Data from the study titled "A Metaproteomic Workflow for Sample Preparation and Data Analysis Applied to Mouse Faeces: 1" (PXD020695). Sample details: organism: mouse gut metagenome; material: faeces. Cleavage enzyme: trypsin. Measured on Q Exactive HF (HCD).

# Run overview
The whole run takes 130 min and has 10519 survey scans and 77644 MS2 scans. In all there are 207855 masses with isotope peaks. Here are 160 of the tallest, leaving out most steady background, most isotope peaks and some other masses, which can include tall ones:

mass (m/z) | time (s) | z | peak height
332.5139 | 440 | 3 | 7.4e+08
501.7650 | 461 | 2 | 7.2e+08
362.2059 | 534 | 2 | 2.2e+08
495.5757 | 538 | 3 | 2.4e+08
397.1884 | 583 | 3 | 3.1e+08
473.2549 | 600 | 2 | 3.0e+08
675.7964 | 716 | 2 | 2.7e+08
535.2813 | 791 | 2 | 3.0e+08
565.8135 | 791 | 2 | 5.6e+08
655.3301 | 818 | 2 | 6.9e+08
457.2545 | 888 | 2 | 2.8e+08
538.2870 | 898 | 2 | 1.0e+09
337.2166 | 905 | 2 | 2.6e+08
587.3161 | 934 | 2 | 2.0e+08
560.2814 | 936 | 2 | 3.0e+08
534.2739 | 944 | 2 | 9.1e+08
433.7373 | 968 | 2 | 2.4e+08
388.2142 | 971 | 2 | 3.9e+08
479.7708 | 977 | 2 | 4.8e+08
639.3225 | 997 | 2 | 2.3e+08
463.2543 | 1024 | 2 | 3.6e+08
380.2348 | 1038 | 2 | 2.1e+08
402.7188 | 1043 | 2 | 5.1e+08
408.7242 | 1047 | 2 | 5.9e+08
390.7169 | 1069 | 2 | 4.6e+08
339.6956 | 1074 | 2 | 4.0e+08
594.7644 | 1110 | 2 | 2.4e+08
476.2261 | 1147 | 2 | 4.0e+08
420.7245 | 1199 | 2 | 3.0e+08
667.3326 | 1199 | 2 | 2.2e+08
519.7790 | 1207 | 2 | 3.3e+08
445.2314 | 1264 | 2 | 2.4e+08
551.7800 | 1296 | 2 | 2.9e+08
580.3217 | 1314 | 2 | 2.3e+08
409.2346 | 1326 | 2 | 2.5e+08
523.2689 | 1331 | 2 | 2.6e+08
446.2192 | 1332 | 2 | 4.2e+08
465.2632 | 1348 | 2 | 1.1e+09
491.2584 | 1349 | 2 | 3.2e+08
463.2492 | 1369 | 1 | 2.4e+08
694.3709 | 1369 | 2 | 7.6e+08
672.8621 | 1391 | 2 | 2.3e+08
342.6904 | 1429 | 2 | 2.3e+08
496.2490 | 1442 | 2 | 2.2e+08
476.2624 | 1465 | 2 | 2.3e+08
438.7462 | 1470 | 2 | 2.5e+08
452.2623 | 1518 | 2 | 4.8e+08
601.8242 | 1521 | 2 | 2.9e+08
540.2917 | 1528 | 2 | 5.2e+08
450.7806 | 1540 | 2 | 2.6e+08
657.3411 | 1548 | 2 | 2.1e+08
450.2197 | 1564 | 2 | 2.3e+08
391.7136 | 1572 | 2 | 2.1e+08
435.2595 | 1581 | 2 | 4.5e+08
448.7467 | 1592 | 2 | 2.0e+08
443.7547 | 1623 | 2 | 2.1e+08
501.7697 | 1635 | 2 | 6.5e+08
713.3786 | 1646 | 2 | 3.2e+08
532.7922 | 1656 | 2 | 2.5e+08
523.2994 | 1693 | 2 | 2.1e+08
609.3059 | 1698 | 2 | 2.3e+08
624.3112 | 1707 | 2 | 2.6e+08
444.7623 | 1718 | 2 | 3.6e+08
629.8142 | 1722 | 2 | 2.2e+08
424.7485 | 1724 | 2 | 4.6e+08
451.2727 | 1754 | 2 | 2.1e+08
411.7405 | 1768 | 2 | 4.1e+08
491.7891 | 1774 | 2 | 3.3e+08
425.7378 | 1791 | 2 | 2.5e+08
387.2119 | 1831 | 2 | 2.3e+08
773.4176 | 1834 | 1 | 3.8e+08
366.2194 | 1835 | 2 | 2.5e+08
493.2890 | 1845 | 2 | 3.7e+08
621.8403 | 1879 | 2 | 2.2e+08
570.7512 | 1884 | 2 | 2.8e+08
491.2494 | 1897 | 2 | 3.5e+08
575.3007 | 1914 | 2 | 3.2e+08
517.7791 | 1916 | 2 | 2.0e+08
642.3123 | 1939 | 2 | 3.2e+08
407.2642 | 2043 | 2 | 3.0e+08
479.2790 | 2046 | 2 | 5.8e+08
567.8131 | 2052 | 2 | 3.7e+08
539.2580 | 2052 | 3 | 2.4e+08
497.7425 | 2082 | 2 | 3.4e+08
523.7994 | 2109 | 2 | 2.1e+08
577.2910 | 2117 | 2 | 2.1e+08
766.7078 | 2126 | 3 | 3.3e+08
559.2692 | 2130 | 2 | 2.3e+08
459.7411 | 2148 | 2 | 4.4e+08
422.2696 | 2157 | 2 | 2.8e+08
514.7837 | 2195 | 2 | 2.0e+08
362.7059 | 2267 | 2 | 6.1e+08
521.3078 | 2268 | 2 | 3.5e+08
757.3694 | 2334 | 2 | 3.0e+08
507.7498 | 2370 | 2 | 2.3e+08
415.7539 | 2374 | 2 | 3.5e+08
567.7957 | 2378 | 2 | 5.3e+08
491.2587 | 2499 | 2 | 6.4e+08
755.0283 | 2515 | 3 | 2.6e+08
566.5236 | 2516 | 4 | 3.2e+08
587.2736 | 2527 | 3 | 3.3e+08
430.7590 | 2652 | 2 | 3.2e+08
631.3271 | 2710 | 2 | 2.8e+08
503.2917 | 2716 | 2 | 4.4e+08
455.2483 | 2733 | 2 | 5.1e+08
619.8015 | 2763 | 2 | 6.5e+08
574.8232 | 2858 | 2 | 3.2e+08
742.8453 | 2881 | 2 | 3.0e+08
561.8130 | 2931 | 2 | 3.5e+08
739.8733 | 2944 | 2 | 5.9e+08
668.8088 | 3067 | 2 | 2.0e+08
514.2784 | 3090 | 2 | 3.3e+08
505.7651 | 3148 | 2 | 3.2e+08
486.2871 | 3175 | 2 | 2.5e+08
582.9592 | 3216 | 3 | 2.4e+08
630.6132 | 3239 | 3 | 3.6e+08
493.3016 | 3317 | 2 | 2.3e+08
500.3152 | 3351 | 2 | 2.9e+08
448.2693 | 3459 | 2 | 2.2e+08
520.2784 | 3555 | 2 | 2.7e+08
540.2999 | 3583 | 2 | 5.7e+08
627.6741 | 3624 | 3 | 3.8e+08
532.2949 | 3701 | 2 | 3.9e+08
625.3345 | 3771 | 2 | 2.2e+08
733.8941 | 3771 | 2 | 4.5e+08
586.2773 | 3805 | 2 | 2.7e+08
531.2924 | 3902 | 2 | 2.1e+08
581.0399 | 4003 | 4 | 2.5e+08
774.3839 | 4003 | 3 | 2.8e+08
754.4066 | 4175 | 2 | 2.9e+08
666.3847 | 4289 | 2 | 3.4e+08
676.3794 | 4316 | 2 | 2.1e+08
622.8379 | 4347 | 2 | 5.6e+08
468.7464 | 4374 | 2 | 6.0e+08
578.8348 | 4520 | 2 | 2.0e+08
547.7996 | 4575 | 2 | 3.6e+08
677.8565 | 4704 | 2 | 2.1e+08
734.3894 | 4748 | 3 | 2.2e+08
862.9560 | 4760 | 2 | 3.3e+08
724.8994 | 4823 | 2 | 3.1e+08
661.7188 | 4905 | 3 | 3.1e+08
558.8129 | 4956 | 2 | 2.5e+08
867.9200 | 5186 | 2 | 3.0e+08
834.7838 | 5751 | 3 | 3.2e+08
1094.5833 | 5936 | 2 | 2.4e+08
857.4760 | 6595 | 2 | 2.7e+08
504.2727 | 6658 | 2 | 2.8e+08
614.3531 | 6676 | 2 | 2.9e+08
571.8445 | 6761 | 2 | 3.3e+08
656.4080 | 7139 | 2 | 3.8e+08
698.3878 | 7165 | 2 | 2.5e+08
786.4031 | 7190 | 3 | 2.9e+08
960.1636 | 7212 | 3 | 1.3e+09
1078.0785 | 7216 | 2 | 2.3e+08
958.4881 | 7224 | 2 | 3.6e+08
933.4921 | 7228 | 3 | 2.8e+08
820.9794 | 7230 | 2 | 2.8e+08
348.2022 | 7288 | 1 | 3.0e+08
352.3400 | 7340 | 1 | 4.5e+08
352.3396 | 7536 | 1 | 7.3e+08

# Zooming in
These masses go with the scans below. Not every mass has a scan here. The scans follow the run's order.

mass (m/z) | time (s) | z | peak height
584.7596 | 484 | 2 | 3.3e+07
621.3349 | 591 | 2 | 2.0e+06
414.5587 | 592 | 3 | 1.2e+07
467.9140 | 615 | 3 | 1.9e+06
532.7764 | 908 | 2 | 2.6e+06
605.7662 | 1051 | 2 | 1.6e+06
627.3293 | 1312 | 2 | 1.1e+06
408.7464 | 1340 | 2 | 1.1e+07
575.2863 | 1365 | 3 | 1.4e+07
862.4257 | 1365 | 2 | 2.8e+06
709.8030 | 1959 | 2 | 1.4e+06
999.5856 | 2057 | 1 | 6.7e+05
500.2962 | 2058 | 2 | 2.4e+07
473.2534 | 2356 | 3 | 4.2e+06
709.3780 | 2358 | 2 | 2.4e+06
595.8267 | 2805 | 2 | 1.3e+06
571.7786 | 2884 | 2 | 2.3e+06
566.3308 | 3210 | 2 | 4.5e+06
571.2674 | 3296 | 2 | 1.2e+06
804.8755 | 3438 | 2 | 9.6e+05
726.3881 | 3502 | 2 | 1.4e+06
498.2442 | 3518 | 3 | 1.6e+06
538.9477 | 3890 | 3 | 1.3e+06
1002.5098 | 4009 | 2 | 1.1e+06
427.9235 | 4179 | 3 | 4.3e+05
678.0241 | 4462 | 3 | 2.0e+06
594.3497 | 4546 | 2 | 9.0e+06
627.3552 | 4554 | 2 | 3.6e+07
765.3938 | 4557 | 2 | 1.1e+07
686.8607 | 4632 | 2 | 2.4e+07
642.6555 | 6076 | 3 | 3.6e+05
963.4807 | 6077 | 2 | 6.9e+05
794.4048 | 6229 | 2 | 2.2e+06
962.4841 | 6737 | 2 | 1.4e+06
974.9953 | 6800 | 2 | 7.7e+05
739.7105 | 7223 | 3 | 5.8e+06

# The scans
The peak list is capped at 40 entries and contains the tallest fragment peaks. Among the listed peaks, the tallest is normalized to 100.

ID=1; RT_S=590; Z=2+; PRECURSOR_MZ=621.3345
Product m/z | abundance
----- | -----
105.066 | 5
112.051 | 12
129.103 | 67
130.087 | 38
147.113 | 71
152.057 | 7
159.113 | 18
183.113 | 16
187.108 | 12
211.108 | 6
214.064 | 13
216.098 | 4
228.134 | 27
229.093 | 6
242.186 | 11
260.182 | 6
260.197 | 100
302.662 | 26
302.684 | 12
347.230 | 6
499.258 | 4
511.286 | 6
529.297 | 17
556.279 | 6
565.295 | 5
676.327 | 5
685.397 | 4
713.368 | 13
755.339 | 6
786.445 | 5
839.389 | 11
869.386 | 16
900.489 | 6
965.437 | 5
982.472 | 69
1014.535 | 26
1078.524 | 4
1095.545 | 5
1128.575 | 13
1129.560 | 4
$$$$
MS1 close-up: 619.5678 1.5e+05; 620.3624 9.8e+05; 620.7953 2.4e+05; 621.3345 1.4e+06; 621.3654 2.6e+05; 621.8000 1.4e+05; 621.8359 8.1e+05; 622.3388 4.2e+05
Ranked matches:
1. INNNTRPGDLK (0.99)
Peak labels: {"y1-H2O": 129.103, "y1-NH3": 130.087, "y1": 147.113, "b2-NH3": 211.108, "int NT": 216.098, "b2": 228.134, "int NN": 229.093, "y2-H2O": 242.186, "y2": 260.197, "y9-NH3++": 499.258, "y5-H2O": 511.286, "y5": 529.297, "y10-NH3++": 556.279, "y6": 685.397, "b6": 713.368, "y7": 786.445, "y8": 900.489, "b9-NH3": 965.437, "b9": 982.472, "y9": 1014.535, "b10-NH3": 1078.524, "b10": 1095.545, "y10": 1128.575}

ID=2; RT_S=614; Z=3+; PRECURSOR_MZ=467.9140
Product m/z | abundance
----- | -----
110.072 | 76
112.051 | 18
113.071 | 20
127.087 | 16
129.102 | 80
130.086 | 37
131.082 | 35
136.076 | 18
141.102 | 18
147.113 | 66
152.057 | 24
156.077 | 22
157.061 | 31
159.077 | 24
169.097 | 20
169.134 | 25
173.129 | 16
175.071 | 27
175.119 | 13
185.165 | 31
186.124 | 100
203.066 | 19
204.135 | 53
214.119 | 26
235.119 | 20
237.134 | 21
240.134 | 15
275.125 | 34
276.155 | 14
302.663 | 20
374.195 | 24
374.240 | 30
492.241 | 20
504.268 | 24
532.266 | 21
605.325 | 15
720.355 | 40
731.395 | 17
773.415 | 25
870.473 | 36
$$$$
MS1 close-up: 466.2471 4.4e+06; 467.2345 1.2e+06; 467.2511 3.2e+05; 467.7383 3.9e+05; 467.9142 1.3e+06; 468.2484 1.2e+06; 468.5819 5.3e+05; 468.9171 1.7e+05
Ranked matches:
1. GTVHHPGENVGIGK (0.99)
Peak labels: {"imm H": 110.072, "y1-H2O": 129.102, "y1-NH3": 130.086, "a2": 131.082, "y1": 147.113, "b2": 159.077, "y2-H2O": 186.124, "y2": 204.135, "b3-H2O": 240.134, "int VHH": 374.195, "y4": 374.240, "y10++": 504.268, "b5": 532.266, "y8": 773.415, "y9": 870.473}

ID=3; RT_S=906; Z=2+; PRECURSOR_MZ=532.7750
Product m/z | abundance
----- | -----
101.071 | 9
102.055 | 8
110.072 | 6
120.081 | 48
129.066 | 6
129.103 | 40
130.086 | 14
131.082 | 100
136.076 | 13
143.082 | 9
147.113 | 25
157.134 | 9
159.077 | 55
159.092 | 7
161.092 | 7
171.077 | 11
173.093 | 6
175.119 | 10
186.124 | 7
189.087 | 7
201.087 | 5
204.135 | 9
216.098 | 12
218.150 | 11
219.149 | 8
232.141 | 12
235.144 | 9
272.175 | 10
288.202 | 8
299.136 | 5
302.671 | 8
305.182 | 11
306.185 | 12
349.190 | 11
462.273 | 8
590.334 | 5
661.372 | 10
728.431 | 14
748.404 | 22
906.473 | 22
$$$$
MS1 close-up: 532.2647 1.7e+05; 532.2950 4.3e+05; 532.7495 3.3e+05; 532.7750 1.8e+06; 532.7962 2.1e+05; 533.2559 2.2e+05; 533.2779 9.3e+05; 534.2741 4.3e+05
Ranked matches:
1. SAGTSAQLMAK (0.75)
2. something else (0.25)
Peak labels: {"imm Q": 101.071, "int AG": 129.066, "y1-H2O": 129.103, "y1-NH3": 130.086, "a2": 131.082, "y1": 147.113, "b2": 159.077, "int TS-CO": 161.092, "int TS-H2O": 171.077, "int TS": 189.087, "b3": 216.098, "y2": 218.150, "b4-H2O": 299.136, "y3": 349.190, "y4": 462.273, "y5": 590.334, "y6": 661.372, "y7": 748.404, "y9": 906.473}

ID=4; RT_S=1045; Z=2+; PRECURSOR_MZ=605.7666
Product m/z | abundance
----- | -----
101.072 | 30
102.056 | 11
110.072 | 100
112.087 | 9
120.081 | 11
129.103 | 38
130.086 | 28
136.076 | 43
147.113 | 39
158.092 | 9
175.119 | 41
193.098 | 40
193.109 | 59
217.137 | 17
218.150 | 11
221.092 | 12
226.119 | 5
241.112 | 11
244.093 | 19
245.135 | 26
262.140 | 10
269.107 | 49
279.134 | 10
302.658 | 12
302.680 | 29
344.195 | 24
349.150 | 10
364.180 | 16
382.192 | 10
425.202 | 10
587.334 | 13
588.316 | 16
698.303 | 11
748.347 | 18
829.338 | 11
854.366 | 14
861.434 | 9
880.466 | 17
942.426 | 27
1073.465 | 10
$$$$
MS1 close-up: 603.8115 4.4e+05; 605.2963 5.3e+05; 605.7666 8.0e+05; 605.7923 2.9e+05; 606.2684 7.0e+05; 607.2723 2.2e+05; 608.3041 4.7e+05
Ranked matches:
1. HMIMSGEYDK (0.99)
Peak labels: {"imm E": 102.056, "imm H": 110.072, "y1-H2O": 129.103, "y1-NH3": 130.086, "imm Y": 136.076, "y1": 147.113, "a2": 241.112, "y2": 262.140, "b2": 269.107, "b3-H2O": 364.180, "b3": 382.192, "y3": 425.202, "y6": 698.303, "y7": 829.338, "y8": 942.426, "y9": 1073.465}

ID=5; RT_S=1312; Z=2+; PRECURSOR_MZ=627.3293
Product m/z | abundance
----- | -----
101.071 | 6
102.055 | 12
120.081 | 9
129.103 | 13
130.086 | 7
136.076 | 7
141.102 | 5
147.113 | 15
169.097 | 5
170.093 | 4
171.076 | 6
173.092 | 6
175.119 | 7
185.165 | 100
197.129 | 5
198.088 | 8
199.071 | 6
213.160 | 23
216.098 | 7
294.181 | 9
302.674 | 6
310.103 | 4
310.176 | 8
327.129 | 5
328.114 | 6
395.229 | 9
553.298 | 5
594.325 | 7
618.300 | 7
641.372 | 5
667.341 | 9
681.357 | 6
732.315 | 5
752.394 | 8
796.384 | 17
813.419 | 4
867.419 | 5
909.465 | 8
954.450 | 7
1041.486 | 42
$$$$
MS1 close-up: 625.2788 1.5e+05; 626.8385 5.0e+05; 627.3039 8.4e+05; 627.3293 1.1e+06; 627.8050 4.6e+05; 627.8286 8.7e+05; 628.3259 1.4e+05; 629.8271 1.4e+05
Ranked matches:
1. VISSDASGNIYK (0.90)
Peak labels: {"y1-H2O": 129.103, "y1-NH3": 130.086, "imm Y": 136.076, "y1": 147.113, "a2": 185.165, "int ASG-H2O": 198.088, "b2": 213.160, "int ASG": 216.098, "y2": 310.176, "y5": 594.325, "y6": 681.357, "y7": 752.394, "y8": 867.419, "y9": 954.450, "y10": 1041.486}

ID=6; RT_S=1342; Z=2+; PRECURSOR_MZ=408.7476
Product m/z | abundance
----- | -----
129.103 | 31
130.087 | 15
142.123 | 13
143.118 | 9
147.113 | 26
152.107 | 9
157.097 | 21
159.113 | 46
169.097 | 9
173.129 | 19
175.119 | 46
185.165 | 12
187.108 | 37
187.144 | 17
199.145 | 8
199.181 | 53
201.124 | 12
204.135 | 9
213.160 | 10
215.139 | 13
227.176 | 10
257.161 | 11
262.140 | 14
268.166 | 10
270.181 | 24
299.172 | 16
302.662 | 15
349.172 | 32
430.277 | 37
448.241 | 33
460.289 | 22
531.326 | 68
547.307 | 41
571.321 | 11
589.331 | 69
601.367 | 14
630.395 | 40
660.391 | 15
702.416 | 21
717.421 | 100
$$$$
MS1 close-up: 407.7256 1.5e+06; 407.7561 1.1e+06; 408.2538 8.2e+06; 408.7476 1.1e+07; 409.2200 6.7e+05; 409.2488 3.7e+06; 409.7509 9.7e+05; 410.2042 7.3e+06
Ranked matches:
1. VGLVVSDK (0.99)
Peak labels: {"a2": 129.103, "y1-NH3": 130.087, "y1": 147.113, "b2": 157.097, "y2": 262.140, "b3": 270.181, "y3": 349.172, "y4": 448.241, "y5": 547.307, "y6": 660.391, "y7": 717.421}

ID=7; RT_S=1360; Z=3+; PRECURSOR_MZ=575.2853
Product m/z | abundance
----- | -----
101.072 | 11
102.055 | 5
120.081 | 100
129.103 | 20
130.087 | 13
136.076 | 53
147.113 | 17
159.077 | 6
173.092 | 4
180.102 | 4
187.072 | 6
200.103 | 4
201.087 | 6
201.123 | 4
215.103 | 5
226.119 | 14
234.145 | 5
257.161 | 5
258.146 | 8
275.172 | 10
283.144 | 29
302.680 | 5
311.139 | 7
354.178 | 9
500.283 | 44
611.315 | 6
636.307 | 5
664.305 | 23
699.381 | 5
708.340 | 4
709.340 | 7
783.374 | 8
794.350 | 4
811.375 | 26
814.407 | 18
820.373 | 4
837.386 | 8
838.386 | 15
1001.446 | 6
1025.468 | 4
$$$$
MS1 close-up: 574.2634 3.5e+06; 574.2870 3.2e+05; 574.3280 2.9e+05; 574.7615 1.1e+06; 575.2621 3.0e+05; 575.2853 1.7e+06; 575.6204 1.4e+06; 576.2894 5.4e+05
Ranked matches:
1. QRESYFVDAQPQQK (0.99)
Peak labels: {"a1": 101.072, "imm E": 102.055, "imm F": 120.081, "y1-H2O": 129.103, "y1-NH3": 130.087, "imm Y": 136.076, "y1": 147.113, "int DA-CO": 159.077, "int DA": 187.072, "int AQ": 200.103, "int VD": 215.103, "int QP": 226.119, "y2-H2O": 257.161, "y2-NH3": 258.146, "y2": 275.172, "int YF-CO": 283.144, "int YF": 311.139, "int QPQ": 354.178, "y4": 500.283, "y5-NH3": 611.315, "a5": 636.307, "b5": 664.305, "y6": 699.381, "a6": 783.374, "b6-NH3": 794.350, "b6": 811.375, "y7": 814.407, "b8": 1025.468}

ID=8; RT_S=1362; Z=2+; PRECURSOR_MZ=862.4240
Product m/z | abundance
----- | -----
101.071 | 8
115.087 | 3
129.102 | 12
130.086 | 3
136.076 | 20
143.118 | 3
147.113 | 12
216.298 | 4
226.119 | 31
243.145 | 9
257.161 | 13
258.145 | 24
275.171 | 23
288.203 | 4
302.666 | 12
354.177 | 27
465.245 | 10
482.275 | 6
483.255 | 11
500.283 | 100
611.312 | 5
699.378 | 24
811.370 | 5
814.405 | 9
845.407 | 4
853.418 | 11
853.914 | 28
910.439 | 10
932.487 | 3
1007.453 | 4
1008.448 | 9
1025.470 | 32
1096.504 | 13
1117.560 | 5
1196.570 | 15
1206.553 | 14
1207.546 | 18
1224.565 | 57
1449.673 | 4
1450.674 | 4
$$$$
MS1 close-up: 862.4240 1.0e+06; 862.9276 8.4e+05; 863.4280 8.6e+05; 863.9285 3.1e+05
The same neutral mass as scan 7, at another charge and at about the same time. Recurring here: that scan's b6, b8, y1, y2, y4, y6 and y7.
Ranked matches:
1. QRESYFVDAQPQQK (0.99)
Peak labels: {"a1": 101.071, "y1-H2O": 129.102, "y1-NH3": 130.086, "imm Y": 136.076, "y1": 147.113, "int QP": 226.119, "y2-H2O": 257.161, "y2-NH3": 258.145, "y2": 275.171, "int QPQ": 354.177, "y4-H2O": 482.275, "y4-NH3": 483.255, "y4": 500.283, "y5-NH3": 611.312, "y6": 699.378, "b6": 811.370, "y7": 814.405, "prec-H2O++": 853.418, "prec-NH3++": 853.914, "b7": 910.439, "b8-H2O": 1007.453, "b8-NH3": 1008.448, "b8": 1025.470, "b9": 1096.504, "a10": 1196.570, "b10-H2O": 1206.553, "b10-NH3": 1207.546, "b10": 1224.565, "b12": 1449.673, "b12 13C": 1450.674}

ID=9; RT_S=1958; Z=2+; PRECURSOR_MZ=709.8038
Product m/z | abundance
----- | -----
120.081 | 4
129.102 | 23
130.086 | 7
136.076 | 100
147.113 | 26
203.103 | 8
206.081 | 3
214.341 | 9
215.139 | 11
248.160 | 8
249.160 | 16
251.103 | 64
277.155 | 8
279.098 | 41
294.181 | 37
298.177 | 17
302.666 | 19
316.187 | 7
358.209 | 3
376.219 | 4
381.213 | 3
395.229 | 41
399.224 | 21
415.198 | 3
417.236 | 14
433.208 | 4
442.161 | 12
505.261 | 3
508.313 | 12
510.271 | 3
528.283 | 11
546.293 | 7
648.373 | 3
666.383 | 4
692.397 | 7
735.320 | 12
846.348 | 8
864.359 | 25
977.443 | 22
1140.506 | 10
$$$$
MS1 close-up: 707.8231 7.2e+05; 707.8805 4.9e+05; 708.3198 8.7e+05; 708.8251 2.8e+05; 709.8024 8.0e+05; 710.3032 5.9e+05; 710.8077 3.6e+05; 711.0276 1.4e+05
Ranked matches:
1. DYYLEN[+0.9840]DEQTK (0.95)
Peak labels: {"y1-H2O": 129.102, "y1-NH3": 130.086, "imm Y": 136.076, "y1": 147.113, "y2": 248.160, "int YL-CO": 249.160, "a2": 251.103, "int YL": 277.155, "b2": 279.098, "y3-H2O": 358.209, "y3": 376.219, "b3": 442.161, "y4": 505.261, "y6": 735.320, "y7-H2O": 846.348, "y7": 864.359, "y8": 977.443, "y9": 1140.506}

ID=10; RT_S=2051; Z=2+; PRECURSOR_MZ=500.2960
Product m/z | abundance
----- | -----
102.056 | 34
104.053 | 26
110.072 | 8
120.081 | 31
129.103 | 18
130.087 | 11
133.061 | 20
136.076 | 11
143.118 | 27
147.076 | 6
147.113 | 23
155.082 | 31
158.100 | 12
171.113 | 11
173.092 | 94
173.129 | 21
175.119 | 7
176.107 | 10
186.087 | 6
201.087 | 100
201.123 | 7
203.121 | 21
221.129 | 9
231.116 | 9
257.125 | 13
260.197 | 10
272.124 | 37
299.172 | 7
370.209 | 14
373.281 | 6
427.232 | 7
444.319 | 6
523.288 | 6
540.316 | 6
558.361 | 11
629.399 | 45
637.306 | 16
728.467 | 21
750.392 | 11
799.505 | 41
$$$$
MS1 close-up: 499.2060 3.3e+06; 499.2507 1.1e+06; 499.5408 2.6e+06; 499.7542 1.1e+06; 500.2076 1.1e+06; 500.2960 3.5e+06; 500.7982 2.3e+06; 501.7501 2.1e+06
Ranked matches:
1. AEAVANALIK (0.99)
Peak labels: {"imm E": 102.056, "y1-H2O": 129.103, "y1-NH3": 130.087, "int AV-CO": 143.118, "y1": 147.113, "int AV": 171.113, "a2": 173.092, "int AN": 186.087, "b2": 201.087, "int ANA": 257.125, "y2": 260.197, "b3": 272.124, "int NAL": 299.172, "int ANAL": 370.209, "y3": 373.281, "y4": 444.319, "y5": 558.361, "y6": 629.399, "y7": 728.467, "y8": 799.505}

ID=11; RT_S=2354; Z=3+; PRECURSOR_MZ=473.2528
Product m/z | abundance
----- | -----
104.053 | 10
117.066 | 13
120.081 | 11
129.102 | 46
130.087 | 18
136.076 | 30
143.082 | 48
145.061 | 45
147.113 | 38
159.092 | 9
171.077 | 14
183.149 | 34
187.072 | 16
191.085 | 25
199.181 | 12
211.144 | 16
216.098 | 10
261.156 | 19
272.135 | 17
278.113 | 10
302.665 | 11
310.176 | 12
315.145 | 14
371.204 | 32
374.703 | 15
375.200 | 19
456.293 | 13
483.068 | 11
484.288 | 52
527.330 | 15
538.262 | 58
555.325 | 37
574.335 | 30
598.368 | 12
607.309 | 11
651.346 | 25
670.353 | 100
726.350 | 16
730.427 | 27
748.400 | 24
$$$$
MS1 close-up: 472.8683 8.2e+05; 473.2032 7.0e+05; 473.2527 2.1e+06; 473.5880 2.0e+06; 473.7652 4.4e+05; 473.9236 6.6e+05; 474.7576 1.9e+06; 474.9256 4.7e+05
Ranked matches:
1. RDVLADPIYNNK (0.99)
Peak labels: {"y1-H2O": 129.102, "y1-NH3": 130.087, "imm Y": 136.076, "y1": 147.113, "int PI-CO": 183.149, "int AD": 187.072, "int PI": 211.144, "y2": 261.156, "b2": 272.135, "int YN": 278.113, "b3": 371.204, "y6++": 374.703, "y3": 375.200, "a4": 456.293, "b4": 484.288, "a5": 527.330, "y4": 538.262, "b5": 555.325, "y5": 651.346, "b6": 670.353, "y6": 748.400}

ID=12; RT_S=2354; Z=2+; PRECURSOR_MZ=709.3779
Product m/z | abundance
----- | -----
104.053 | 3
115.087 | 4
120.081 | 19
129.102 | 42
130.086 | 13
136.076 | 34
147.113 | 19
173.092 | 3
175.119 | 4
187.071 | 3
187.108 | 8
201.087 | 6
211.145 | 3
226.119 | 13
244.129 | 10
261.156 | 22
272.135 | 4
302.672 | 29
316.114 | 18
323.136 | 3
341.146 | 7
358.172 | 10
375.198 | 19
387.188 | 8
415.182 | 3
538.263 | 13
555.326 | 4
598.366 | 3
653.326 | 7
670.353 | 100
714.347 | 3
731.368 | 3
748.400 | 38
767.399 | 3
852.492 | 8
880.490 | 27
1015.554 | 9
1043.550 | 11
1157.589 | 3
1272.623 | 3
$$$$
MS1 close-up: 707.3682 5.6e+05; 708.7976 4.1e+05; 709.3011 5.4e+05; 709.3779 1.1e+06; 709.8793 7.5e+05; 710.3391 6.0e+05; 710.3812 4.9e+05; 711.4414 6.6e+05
Same neutral mass as scan 11, at another charge and at about the same time. Recurring here: scan 11's b2, b5, b6, y1, y2, y3, y4 and y6.
Ranked matches:
1. RDVLADPIYNNK (0.99)
Peak labels: {"y1-H2O": 129.102, "y1-NH3": 130.086, "imm Y": 136.076, "y1": 147.113, "int AD": 187.071, "int PI": 211.145, "y2-NH3": 244.129, "y2": 261.156, "b2": 272.135, "y3-NH3": 358.172, "y3": 375.198, "y4": 538.263, "b5": 555.326, "b6-NH3": 653.326, "b6": 670.353, "y6-NH3": 731.368, "y6": 748.400, "b7": 767.399, "a8": 852.492, "b8": 880.490, "a9": 1015.554, "b9": 1043.550, "b10": 1157.589}

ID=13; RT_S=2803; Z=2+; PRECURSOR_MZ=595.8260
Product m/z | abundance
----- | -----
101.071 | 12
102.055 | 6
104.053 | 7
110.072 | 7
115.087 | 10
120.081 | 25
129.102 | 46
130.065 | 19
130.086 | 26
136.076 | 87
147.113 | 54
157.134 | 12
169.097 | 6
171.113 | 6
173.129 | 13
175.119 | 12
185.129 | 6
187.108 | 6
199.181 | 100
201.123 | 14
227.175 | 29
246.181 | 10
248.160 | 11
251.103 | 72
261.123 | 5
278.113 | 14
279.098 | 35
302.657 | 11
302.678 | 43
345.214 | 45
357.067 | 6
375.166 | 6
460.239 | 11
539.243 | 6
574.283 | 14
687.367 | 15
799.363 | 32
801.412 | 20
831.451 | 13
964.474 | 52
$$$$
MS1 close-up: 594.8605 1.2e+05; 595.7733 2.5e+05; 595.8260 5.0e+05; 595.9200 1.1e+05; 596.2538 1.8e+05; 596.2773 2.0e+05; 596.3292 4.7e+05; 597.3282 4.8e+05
Ranked matches:
1. LIYNLNDPTK (0.99)
Peak labels: {"y1-H2O": 129.102, "y1-NH3": 130.086, "imm Y": 136.076, "y1": 147.113, "a2": 199.181, "b2": 227.175, "y2": 248.160, "int YN": 278.113, "y3": 345.214, "y4": 460.239, "y5": 574.283, "y6": 687.367, "y7": 801.412, "y8": 964.474}

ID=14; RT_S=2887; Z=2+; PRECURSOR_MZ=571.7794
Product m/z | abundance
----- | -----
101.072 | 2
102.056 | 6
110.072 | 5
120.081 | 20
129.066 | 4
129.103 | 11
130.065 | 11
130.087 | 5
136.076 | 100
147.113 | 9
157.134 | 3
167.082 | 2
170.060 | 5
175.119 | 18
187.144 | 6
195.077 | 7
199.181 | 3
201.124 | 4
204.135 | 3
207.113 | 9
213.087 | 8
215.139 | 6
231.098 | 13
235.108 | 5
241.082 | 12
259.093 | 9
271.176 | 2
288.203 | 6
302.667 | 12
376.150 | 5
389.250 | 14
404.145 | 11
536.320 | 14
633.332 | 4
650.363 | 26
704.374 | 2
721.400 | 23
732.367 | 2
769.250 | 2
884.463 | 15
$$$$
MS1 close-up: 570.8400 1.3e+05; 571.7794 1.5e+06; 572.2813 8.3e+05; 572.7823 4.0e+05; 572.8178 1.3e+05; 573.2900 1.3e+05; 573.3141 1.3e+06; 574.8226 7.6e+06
Ranked matches:
1. EEYANFTIR (0.99)
Peak labels: {"a1": 102.056, "imm F": 120.081, "imm Y": 136.076, "y1": 175.119, "int TI-CO": 187.144, "int YA-CO": 207.113, "int TI": 215.139, "a2": 231.098, "int YA": 235.108, "b2-H2O": 241.082, "b2": 259.093, "y2-NH3": 271.176, "y2": 288.203, "y3": 389.250, "b3-H2O": 404.145, "y4": 536.320, "y5-NH3": 633.332, "y5": 650.363, "y6-NH3": 704.374, "y6": 721.400, "y7": 884.463}

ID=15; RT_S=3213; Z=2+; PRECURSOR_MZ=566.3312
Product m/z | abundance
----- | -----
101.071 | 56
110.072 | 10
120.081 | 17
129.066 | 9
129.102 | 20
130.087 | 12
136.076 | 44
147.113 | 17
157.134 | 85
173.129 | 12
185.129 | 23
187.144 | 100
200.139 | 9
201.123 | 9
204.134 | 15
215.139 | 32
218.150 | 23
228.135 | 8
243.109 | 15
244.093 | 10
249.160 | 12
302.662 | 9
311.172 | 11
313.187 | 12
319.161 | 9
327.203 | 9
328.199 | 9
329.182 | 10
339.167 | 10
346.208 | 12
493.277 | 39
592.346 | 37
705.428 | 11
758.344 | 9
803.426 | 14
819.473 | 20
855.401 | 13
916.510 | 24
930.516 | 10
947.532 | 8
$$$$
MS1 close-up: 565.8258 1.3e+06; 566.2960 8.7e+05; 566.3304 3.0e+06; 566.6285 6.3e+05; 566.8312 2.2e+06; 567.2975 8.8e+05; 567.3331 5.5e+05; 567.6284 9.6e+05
Ranked matches:
1. AIQNIVFQAK (0.99)
Peak labels: {"imm Q": 101.071, "imm F": 120.081, "y1-H2O": 129.102, "y1-NH3": 130.087, "y1": 147.113, "a2": 157.134, "b2": 185.129, "y2-H2O": 200.139, "y2-NH3": 201.123, "y2": 218.150, "int NI": 228.135, "int QN": 243.109, "b3": 313.187, "int NIV": 327.203, "y3-H2O": 328.199, "y3-NH3": 329.182, "y3": 346.208, "y4": 493.277, "y5": 592.346, "y6": 705.428, "y7": 819.473, "y8": 947.532}

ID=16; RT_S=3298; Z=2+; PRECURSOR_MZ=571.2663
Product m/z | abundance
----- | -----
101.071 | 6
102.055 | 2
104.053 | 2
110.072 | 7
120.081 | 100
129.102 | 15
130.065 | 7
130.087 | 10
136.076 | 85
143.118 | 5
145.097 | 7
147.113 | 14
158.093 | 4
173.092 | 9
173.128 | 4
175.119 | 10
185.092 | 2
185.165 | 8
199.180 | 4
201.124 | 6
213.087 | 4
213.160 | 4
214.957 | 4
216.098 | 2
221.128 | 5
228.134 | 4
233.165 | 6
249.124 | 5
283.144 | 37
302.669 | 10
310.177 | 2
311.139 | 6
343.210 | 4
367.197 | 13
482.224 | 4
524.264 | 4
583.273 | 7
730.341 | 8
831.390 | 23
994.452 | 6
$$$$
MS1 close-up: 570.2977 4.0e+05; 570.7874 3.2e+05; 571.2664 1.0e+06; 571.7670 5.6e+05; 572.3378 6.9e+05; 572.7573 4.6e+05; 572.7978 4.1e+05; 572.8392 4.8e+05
Ranked matches:
1. FYTFTDGYK (0.99)
Peak labels: {"imm F": 120.081, "y1-H2O": 129.102, "y1-NH3": 130.087, "imm Y": 136.076, "y1": 147.113, "int TF-CO": 221.128, "int TF": 249.124, "a2": 283.144, "y2": 310.177, "b2": 311.139, "y3": 367.197, "y4": 482.224, "y5": 583.273, "y6": 730.341, "y7": 831.390, "y8": 994.452}

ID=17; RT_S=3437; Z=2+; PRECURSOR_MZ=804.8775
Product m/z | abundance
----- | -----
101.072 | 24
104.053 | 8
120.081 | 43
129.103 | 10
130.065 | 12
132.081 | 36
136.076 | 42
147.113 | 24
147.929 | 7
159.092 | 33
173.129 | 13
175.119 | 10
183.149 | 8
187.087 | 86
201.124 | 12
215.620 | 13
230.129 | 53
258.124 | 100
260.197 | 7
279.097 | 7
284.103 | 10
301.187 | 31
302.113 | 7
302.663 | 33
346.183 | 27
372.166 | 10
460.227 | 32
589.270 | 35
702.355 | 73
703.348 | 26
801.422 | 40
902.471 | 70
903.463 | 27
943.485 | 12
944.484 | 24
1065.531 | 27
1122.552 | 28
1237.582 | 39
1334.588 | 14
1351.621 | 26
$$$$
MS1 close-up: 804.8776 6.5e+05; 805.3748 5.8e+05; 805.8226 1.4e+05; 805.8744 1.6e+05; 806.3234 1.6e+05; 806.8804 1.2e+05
Ranked matches:
1. AWNN[+0.9840]GYTVLENGNR (0.90)
Peak labels: {"imm Y": 136.076, "imm W": 159.092, "int TV-CO": 173.129, "y1": 175.119, "int TV": 201.124, "a2": 230.129, "b2": 258.124, "y3": 346.183, "b3": 372.166, "y4": 460.227, "y5": 589.270, "y6": 702.355, "y7": 801.422, "y8": 902.471, "y9": 1065.531, "y10": 1122.552, "y11": 1237.582, "y12-NH3": 1334.588, "y12": 1351.621}

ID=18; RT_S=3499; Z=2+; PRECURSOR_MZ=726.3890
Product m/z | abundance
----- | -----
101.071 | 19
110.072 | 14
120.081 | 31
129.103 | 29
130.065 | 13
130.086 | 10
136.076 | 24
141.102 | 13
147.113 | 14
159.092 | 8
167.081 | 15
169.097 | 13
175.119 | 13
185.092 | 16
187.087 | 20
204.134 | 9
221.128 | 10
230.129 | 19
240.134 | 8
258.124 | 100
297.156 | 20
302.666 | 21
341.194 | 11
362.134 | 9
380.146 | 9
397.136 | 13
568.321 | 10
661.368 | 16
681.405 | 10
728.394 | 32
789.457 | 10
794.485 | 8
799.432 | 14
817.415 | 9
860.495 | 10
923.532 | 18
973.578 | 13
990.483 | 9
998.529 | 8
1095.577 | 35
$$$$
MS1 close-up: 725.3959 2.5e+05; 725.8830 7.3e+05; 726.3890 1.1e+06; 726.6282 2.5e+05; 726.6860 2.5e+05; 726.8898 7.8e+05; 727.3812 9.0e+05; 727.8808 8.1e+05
Ranked matches:
1. DDPSIEIINIHGK as its M+1 isotope (0.99)
Peak labels: {"imm H": 110.072, "y1-H2O": 129.103, "y1-NH3": 130.086, "y1": 147.113, "y2": 204.134, "y3": 341.194, "b4-H2O": 397.136, "y5": 568.321, "y6": 681.405, "y7": 794.485, "y8": 923.532}

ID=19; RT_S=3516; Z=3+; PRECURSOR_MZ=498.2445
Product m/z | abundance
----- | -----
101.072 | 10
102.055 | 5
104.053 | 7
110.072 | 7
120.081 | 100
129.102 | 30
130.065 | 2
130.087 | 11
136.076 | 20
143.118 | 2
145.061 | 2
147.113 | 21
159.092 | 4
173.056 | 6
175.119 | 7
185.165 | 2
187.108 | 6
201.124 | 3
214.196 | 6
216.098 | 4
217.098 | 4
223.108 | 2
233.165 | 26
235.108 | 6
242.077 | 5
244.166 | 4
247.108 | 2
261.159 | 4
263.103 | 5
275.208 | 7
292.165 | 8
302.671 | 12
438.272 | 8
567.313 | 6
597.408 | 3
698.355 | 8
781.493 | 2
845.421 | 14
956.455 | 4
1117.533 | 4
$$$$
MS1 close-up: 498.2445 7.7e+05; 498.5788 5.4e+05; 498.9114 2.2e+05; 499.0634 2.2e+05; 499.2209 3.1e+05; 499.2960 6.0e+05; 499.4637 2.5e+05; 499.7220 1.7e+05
Ranked matches:
1. LFDGSQFMEYKK (0.99)
Peak labels: {"imm Q": 101.072, "imm E": 102.055, "imm M": 104.053, "imm F": 120.081, "y1-H2O": 129.102, "y1-NH3": 130.087, "imm Y": 136.076, "int GS": 145.061, "y1": 147.113, "int DG": 173.056, "int SQ": 216.098, "a2": 233.165, "int FD-CO": 235.108, "b2": 261.159, "int FD": 263.103, "y2": 275.208, "int YK": 292.165, "y3": 438.272, "y4": 567.313, "y5": 698.355, "y6": 845.421, "y7-NH3": 956.455, "y9": 1117.533}

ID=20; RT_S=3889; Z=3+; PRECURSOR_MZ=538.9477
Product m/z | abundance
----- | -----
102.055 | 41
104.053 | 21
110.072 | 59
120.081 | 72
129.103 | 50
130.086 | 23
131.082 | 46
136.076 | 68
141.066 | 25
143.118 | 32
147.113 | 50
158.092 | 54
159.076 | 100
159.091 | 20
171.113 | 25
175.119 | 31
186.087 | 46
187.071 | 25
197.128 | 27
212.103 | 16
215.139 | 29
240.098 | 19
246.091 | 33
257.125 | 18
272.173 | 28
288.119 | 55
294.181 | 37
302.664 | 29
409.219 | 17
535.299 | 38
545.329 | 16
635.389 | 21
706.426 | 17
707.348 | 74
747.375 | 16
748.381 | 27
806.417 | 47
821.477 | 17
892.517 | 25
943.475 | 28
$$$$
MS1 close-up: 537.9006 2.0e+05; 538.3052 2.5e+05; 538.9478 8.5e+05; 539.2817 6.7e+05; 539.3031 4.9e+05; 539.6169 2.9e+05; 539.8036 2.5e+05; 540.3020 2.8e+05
Ranked matches:
1. TGEIASIHVGDGVFGR (0.90)
Peak labels: {"imm E": 102.055, "imm H": 110.072, "imm F": 120.081, "a2": 131.082, "b2-H2O": 141.066, "y1-NH3": 158.092, "b2": 159.076, "y1": 175.119, "int GE": 187.071, "b3": 288.119, "int ASIH": 409.219, "y5": 535.299, "y7": 707.348, "y15-H2O++": 748.381, "y8": 806.417, "y9": 943.475}

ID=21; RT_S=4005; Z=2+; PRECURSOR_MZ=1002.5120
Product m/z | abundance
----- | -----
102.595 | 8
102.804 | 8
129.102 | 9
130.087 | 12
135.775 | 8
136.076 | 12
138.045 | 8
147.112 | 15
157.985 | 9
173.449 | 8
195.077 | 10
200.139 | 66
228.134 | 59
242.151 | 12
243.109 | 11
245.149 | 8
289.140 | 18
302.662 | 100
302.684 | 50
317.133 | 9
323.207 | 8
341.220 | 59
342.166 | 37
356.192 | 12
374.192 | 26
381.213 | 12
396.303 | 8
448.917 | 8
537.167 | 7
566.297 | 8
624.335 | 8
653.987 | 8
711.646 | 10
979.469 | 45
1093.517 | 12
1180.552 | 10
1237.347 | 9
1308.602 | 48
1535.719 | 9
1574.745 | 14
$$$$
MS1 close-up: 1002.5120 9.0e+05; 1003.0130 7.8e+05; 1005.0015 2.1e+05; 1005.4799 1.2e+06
Ranked matches:
1. NLIQNLGASNPEEGSVAYK (0.99)
Peak labels: {"y1-H2O": 129.102, "y1-NH3": 130.087, "imm Y": 136.076, "y1": 147.112, "a2": 200.139, "b2": 228.134, "int IQ": 242.151, "int QN": 243.109, "b3-H2O": 323.207, "b3": 341.220, "int IQN": 356.192, "y3": 381.213, "b5-NH3": 566.297, "y6": 624.335, "y9": 979.469, "y10": 1093.517, "y11": 1180.552, "y13": 1308.602, "y15": 1535.719}

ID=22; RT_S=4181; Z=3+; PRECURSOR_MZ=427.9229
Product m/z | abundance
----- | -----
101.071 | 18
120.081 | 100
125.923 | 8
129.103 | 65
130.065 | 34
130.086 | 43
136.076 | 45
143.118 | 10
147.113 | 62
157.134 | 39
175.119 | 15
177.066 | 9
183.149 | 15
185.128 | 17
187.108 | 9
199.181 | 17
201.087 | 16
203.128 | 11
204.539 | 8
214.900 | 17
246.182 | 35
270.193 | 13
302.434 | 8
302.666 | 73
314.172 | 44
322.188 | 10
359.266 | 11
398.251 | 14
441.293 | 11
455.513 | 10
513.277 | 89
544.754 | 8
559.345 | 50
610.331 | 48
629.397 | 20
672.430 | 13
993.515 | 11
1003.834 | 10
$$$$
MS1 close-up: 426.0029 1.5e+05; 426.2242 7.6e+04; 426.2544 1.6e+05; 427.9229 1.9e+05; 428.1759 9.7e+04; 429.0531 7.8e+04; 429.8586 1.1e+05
Ranked matches:
1. RIQDPLAELVK (0.50)
2. RLQDPLAELVK (0.50)
Leucine and isoleucine cannot be told apart here.
Peak labels (first sequence): {"imm Q": 101.071, "y1-H2O": 129.103, "y1-NH3": 130.086, "y1": 147.113, "y2": 246.182, "b2": 270.193, "int LAE": 314.172, "y3": 359.266, "b3": 398.251, "b4": 513.277, "y5": 559.345, "b5": 610.331, "y6": 672.430}

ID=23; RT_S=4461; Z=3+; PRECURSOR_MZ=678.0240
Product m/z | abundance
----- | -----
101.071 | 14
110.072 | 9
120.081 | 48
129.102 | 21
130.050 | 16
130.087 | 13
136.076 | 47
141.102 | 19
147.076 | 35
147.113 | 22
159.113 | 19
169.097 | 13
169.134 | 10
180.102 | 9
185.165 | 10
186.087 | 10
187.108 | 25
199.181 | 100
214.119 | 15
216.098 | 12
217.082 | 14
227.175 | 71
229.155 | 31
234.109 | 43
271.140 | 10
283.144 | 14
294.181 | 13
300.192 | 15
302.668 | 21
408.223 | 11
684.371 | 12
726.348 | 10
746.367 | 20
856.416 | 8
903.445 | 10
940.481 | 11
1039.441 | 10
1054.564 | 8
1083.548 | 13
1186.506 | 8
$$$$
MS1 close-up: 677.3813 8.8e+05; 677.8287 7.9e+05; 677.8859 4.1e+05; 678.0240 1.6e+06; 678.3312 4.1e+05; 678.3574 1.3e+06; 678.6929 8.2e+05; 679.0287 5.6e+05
Ranked matches:
1. ILVNTPSSHGGIGDLYNFK (0.90)
Peak labels: {"imm H": 110.072, "imm F": 120.081, "y1-H2O": 129.102, "y1-NH3": 130.087, "imm Y": 136.076, "y1": 147.113, "a2": 199.181, "int VN": 214.119, "int NT": 216.098, "b2": 227.175, "y2": 294.181, "y3": 408.223, "y5": 684.371, "y14++": 746.367, "y7": 856.416, "y17++": 903.445, "y10": 1083.548}

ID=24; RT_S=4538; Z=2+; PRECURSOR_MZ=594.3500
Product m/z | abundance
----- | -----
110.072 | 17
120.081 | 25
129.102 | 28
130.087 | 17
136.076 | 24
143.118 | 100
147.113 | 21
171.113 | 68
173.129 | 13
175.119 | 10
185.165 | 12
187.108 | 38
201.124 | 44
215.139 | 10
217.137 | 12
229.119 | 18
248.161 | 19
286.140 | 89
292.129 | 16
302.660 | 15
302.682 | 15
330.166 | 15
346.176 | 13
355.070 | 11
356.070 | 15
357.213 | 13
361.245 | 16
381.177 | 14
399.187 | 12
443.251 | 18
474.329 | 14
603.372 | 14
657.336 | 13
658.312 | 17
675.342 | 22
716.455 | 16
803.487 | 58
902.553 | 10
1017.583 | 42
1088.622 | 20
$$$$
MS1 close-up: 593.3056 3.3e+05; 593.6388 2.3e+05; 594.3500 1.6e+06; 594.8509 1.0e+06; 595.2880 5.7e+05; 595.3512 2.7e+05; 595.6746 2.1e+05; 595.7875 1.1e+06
Ranked matches:
1. VADVSLELLTK (0.99)
Peak labels: {"y1-H2O": 129.102, "y1-NH3": 130.087, "a2": 143.118, "y1": 147.113, "b2": 171.113, "int SL-CO": 173.129, "int VS": 187.108, "int SL": 201.124, "int LT": 215.139, "y2": 248.161, "b3": 286.140, "int SLE": 330.166, "y3": 361.245, "int SLEL": 443.251, "y4": 474.329, "y5": 603.372, "y6": 716.455, "y7": 803.487, "y8": 902.553, "y9": 1017.583, "y10": 1088.622}

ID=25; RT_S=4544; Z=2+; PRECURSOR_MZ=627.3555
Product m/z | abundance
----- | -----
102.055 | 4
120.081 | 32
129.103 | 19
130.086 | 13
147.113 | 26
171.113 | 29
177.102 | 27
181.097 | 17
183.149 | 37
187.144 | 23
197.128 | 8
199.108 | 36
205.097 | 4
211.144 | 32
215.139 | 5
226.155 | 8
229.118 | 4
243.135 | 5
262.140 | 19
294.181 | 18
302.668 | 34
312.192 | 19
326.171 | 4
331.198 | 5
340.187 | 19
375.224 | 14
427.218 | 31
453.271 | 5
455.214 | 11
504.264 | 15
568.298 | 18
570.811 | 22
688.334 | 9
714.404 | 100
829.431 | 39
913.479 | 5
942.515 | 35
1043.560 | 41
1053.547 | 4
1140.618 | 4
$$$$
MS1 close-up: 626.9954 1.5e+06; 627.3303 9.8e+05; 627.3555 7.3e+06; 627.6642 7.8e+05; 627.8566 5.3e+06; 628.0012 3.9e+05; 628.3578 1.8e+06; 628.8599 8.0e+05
Ranked matches:
1. LPTIDPIEIDK (0.99)
Peak labels: {"imm E": 102.055, "y1-H2O": 129.103, "y1-NH3": 130.086, "y1": 147.113, "int PT-CO": 171.113, "int PT-H2O": 181.097, "a2": 183.149, "int TI-CO": 187.144, "int TI-H2O": 197.128, "int PT": 199.108, "b2": 211.144, "int TI": 215.139, "int ID": 229.118, "int IE": 243.135, "y2": 262.140, "b3-H2O": 294.181, "b3": 312.192, "int IDP": 326.171, "int PIE": 340.187, "y3": 375.224, "int PTID": 427.218, "int PIEI": 453.271, "int DPIE": 455.214, "y4": 504.264, "int PIEID": 568.298, "y10++": 570.811, "y6": 714.404, "y7": 829.431, "y8": 942.515, "y9": 1043.560, "y10": 1140.618}

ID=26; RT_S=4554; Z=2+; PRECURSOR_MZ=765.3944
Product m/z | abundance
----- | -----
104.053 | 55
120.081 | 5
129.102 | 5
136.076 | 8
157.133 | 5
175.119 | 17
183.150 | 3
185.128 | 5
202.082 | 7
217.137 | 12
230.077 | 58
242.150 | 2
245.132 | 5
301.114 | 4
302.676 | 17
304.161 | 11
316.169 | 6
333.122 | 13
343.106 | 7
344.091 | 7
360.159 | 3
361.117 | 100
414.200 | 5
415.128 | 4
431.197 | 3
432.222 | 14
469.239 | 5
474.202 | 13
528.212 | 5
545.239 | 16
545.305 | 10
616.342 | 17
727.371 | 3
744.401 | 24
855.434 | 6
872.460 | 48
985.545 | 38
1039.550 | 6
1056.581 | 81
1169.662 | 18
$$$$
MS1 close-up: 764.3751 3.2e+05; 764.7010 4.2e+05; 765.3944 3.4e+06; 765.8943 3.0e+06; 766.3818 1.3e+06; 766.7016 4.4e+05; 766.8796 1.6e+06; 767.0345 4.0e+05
Ranked matches:
1. NDMIAIQQALQER (0.99)
Peak labels: {"imm M": 104.053, "int IA-CO": 157.133, "y1": 175.119, "int IA": 185.128, "a2": 202.082, "int MI-CO": 217.137, "b2": 230.077, "int IQ": 242.150, "int MI": 245.132, "y2": 304.161, "int MIA": 316.169, "a3": 333.122, "b3-H2O": 343.106, "b3-NH3": 344.091, "int DMI": 360.159, "b3": 361.117, "int DMIA": 431.197, "y3": 432.222, "b4": 474.202, "b5-NH3": 528.212, "b5": 545.239, "y4": 545.305, "y5": 616.342, "y6-NH3": 727.371, "y6": 744.401, "y7-NH3": 855.434, "y7": 872.460, "y8": 985.545, "y9-NH3": 1039.550, "y9": 1056.581, "y10": 1169.662}

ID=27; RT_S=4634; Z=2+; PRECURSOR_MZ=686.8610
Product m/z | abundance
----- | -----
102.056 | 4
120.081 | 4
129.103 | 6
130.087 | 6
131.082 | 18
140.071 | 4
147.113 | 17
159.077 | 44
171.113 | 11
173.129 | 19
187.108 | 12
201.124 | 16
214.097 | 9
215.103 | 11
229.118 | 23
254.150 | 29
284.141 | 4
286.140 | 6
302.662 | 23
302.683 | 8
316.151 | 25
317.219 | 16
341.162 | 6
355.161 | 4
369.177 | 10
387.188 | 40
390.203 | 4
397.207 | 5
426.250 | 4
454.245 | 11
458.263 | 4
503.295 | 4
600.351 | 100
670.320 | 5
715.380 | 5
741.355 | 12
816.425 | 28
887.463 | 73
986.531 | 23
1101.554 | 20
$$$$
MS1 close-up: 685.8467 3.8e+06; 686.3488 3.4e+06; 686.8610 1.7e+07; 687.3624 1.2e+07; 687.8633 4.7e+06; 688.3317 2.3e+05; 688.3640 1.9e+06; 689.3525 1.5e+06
Ranked matches:
1. VSLDAATDPWGIK (0.99)
Peak labels: {"y1-H2O": 129.103, "y1-NH3": 130.087, "y1": 147.113, "b2": 187.108, "int SLD": 316.151, "y3": 317.219, "int PWG": 341.162, "int SLDA": 387.188, "b4-H2O": 397.207, "int PWGI": 454.245, "y4": 503.295, "y5": 600.351, "y6": 715.380, "y7": 816.425, "y8": 887.463}

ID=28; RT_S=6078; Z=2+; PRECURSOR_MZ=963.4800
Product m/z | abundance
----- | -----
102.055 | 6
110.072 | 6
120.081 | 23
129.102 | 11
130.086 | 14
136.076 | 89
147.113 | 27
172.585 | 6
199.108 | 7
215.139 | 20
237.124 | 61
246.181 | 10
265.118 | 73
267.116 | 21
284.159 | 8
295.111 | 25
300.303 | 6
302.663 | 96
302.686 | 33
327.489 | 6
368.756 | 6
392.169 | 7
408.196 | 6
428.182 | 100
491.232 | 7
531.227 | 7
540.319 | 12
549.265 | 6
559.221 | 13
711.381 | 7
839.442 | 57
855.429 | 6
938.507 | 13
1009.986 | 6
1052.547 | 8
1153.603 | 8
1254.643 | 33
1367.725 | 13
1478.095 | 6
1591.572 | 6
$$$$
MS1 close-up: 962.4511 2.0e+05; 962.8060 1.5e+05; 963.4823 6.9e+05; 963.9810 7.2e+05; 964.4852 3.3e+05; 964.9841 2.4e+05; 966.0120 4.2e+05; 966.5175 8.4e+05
Ranked matches:
1. TYYMITTNVGAGNFFVK (0.99)
Peak labels: {"imm F": 120.081, "y1-H2O": 129.102, "y1-NH3": 130.086, "imm Y": 136.076, "y1": 147.113, "int IT": 215.139, "a2": 237.124, "y2": 246.181, "b2": 265.118, "int YM-CO": 267.116, "int YM": 295.111, "int YMI": 408.196, "b3": 428.182, "a4": 531.227, "y4": 540.319, "b4": 559.221, "y6": 711.381, "y8": 839.442, "y9": 938.507, "y10": 1052.547, "y11": 1153.603, "y12": 1254.643, "y13": 1367.725}

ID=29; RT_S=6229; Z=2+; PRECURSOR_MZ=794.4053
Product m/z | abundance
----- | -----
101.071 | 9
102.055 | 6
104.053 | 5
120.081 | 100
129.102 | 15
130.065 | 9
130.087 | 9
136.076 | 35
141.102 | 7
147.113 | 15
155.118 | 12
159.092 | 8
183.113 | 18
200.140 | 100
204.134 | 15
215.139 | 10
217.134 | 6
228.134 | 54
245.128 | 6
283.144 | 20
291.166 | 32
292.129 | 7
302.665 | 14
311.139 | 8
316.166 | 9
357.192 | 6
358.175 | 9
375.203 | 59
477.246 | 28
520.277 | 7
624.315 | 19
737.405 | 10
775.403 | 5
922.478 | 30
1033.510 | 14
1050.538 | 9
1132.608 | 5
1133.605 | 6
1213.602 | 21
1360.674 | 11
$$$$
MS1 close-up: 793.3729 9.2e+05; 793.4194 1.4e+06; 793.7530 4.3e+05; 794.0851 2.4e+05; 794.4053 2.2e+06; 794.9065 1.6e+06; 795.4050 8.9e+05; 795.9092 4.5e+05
Ranked matches:
1. NLFYQGQLFWSGK (0.99)
Peak labels: {"imm Q": 101.071, "imm F": 120.081, "y1-H2O": 129.102, "y1-NH3": 130.087, "imm Y": 136.076, "y1": 147.113, "imm W": 159.092, "a2": 200.140, "y2": 204.134, "b2": 228.134, "int FY-CO": 283.144, "y3": 291.166, "int YQ": 292.129, "int FY": 311.139, "b3-H2O": 357.192, "b3-NH3": 358.175, "b3": 375.203, "y4": 477.246, "y5": 624.315, "y6": 737.405, "y8": 922.478, "y9-NH3": 1033.510, "y9": 1050.538, "y10": 1213.602, "y11": 1360.674}

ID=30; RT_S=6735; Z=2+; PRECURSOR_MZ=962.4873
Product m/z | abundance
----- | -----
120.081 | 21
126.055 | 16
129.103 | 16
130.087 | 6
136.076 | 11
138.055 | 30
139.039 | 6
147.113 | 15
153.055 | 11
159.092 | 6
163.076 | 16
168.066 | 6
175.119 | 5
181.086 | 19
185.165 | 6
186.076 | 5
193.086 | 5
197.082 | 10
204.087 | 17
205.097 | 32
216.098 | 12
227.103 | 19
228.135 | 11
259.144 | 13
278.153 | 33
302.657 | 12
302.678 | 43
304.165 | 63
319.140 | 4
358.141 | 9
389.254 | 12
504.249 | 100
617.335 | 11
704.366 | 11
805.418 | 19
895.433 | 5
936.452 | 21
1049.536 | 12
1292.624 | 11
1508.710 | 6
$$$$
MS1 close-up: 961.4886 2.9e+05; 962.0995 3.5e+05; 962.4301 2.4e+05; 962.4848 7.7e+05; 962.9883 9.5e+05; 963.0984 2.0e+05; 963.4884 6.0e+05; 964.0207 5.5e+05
Ranked matches:
1. FGVINTNELMTSLPEMK (0.99)
Peak labels: {"imm F": 120.081, "y1-H2O": 129.103, "y1-NH3": 130.087, "y1": 147.113, "b2": 205.097, "int NT": 216.098, "int PE": 227.103, "int IN": 228.135, "y2": 278.153, "b3": 304.165, "int PEM": 358.141, "y4": 504.249, "y5": 617.335, "y6": 704.366, "y7": 805.418, "y8": 936.452, "y9": 1049.536, "y11": 1292.624}

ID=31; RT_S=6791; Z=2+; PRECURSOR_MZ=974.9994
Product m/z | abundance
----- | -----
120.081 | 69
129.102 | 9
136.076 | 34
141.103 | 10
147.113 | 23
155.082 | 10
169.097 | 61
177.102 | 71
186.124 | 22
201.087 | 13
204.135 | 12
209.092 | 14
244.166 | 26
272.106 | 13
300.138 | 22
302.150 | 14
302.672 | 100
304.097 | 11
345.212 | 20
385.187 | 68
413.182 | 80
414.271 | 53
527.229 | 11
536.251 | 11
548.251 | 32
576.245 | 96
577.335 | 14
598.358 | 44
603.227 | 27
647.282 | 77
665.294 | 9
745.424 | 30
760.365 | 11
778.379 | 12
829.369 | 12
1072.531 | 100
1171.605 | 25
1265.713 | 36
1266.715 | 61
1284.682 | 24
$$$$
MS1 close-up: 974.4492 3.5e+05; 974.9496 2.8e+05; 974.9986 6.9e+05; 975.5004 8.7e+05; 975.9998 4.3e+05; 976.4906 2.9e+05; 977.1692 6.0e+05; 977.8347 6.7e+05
Ranked matches:
1. EPGFYALVPDDFPGVTPK (0.90)
Peak labels: {"imm F": 120.081, "y1-H2O": 129.102, "imm Y": 136.076, "y1": 147.113, "int PG": 155.082, "b2-H2O": 209.092, "y2": 244.166, "int PGF": 302.150, "y3": 345.212, "b4-H2O": 413.182, "int PGFYA": 536.251, "b5-H2O": 576.245, "y6": 598.358, "b6-H2O": 647.282, "b6": 665.294, "y7": 745.424, "b7-H2O": 760.365, "b7": 778.379, "y10": 1072.531, "y11": 1171.605, "y12": 1284.682}

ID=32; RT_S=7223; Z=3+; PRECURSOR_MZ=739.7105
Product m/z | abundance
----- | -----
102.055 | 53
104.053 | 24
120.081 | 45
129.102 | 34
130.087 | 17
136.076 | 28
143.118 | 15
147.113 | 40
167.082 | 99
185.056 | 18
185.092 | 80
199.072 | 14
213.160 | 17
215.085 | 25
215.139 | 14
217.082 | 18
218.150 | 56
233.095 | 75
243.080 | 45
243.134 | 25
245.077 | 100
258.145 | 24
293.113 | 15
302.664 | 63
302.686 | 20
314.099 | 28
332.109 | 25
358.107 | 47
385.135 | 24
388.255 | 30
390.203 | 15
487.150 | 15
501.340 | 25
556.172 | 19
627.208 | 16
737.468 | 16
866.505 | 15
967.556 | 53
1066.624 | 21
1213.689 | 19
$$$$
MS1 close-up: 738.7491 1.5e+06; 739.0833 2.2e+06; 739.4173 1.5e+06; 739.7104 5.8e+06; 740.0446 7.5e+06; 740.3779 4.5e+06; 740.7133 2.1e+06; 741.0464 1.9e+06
Ranked matches:
1. EMDESAVLEFVTEHVIGIAK (0.90)
Peak labels: {"a1": 102.055, "imm M": 104.053, "imm F": 120.081, "y1-H2O": 129.102, "y1-NH3": 130.087, "y1": 147.113, "int ES-H2O": 199.072, "int VL": 213.160, "int LE-CO": 215.139, "int ES": 217.082, "y2": 218.150, "a2": 233.095, "b2-H2O": 243.080, "int LE": 243.134, "int DE": 245.077, "int SAV": 258.145, "int DES-H2O": 314.099, "int DES": 332.109, "b3-H2O": 358.107, "y4": 388.255, "int LEF": 390.203, "b4-H2O": 487.150, "y5": 501.340, "y7": 737.468, "y8": 866.505, "y9": 967.556, "y10": 1066.624, "y11": 1213.689}

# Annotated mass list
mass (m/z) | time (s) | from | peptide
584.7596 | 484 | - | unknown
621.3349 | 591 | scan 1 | INNNTRPGDLK
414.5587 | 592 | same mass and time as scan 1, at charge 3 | INNNTRPGDLK
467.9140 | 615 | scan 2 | GTVHHPGENVGIGK
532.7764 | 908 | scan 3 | SAGTSAQLMAK (uncertain)
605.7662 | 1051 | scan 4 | HMIMSGEYDK
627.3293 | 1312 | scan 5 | VISSDASGNIYK
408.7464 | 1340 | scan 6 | VGLVVSDK
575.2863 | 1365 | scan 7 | QRESYFVDAQPQQK
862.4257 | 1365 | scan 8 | QRESYFVDAQPQQK
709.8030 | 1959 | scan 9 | DYYLEN[+0.9840]DEQTK
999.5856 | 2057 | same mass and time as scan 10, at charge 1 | AEAVANALIK
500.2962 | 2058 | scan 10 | AEAVANALIK
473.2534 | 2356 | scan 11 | RDVLADPIYNNK
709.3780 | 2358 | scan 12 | RDVLADPIYNNK
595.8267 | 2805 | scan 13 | LIYNLNDPTK
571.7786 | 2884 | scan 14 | EEYANFTIR
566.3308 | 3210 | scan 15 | AIQNIVFQAK
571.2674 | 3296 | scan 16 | FYTFTDGYK
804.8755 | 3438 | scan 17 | AWNN[+0.9840]GYTVLENGNR
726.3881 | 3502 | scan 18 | DDPSIEIINIHGK as its M+1 isotope
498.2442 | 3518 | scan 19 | LFDGSQFMEYKK
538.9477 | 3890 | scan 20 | TGEIASIHVGDGVFGR
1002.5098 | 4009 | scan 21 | NLIQNLGASNPEEGSVAYK
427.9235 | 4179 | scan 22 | RIQDPLAELVK (I or L uncertain)
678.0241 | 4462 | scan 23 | ILVNTPSSHGGIGDLYNFK
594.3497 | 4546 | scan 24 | VADVSLELLTK
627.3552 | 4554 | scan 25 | LPTIDPIEIDK
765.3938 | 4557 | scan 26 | NDMIAIQQALQER
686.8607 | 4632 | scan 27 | VSLDAATDPWGIK
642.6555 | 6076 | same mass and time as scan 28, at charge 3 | TYYMITTNVGAGNFFVK
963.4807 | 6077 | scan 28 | TYYMITTNVGAGNFFVK
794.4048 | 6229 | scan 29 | NLFYQGQLFWSGK
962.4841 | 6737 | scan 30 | FGVINTNELMTSLPEMK
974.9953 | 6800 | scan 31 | EPGFYALVPDDFPGVTPK
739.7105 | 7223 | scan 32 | EMDESAVLEFVTEHVIGIAK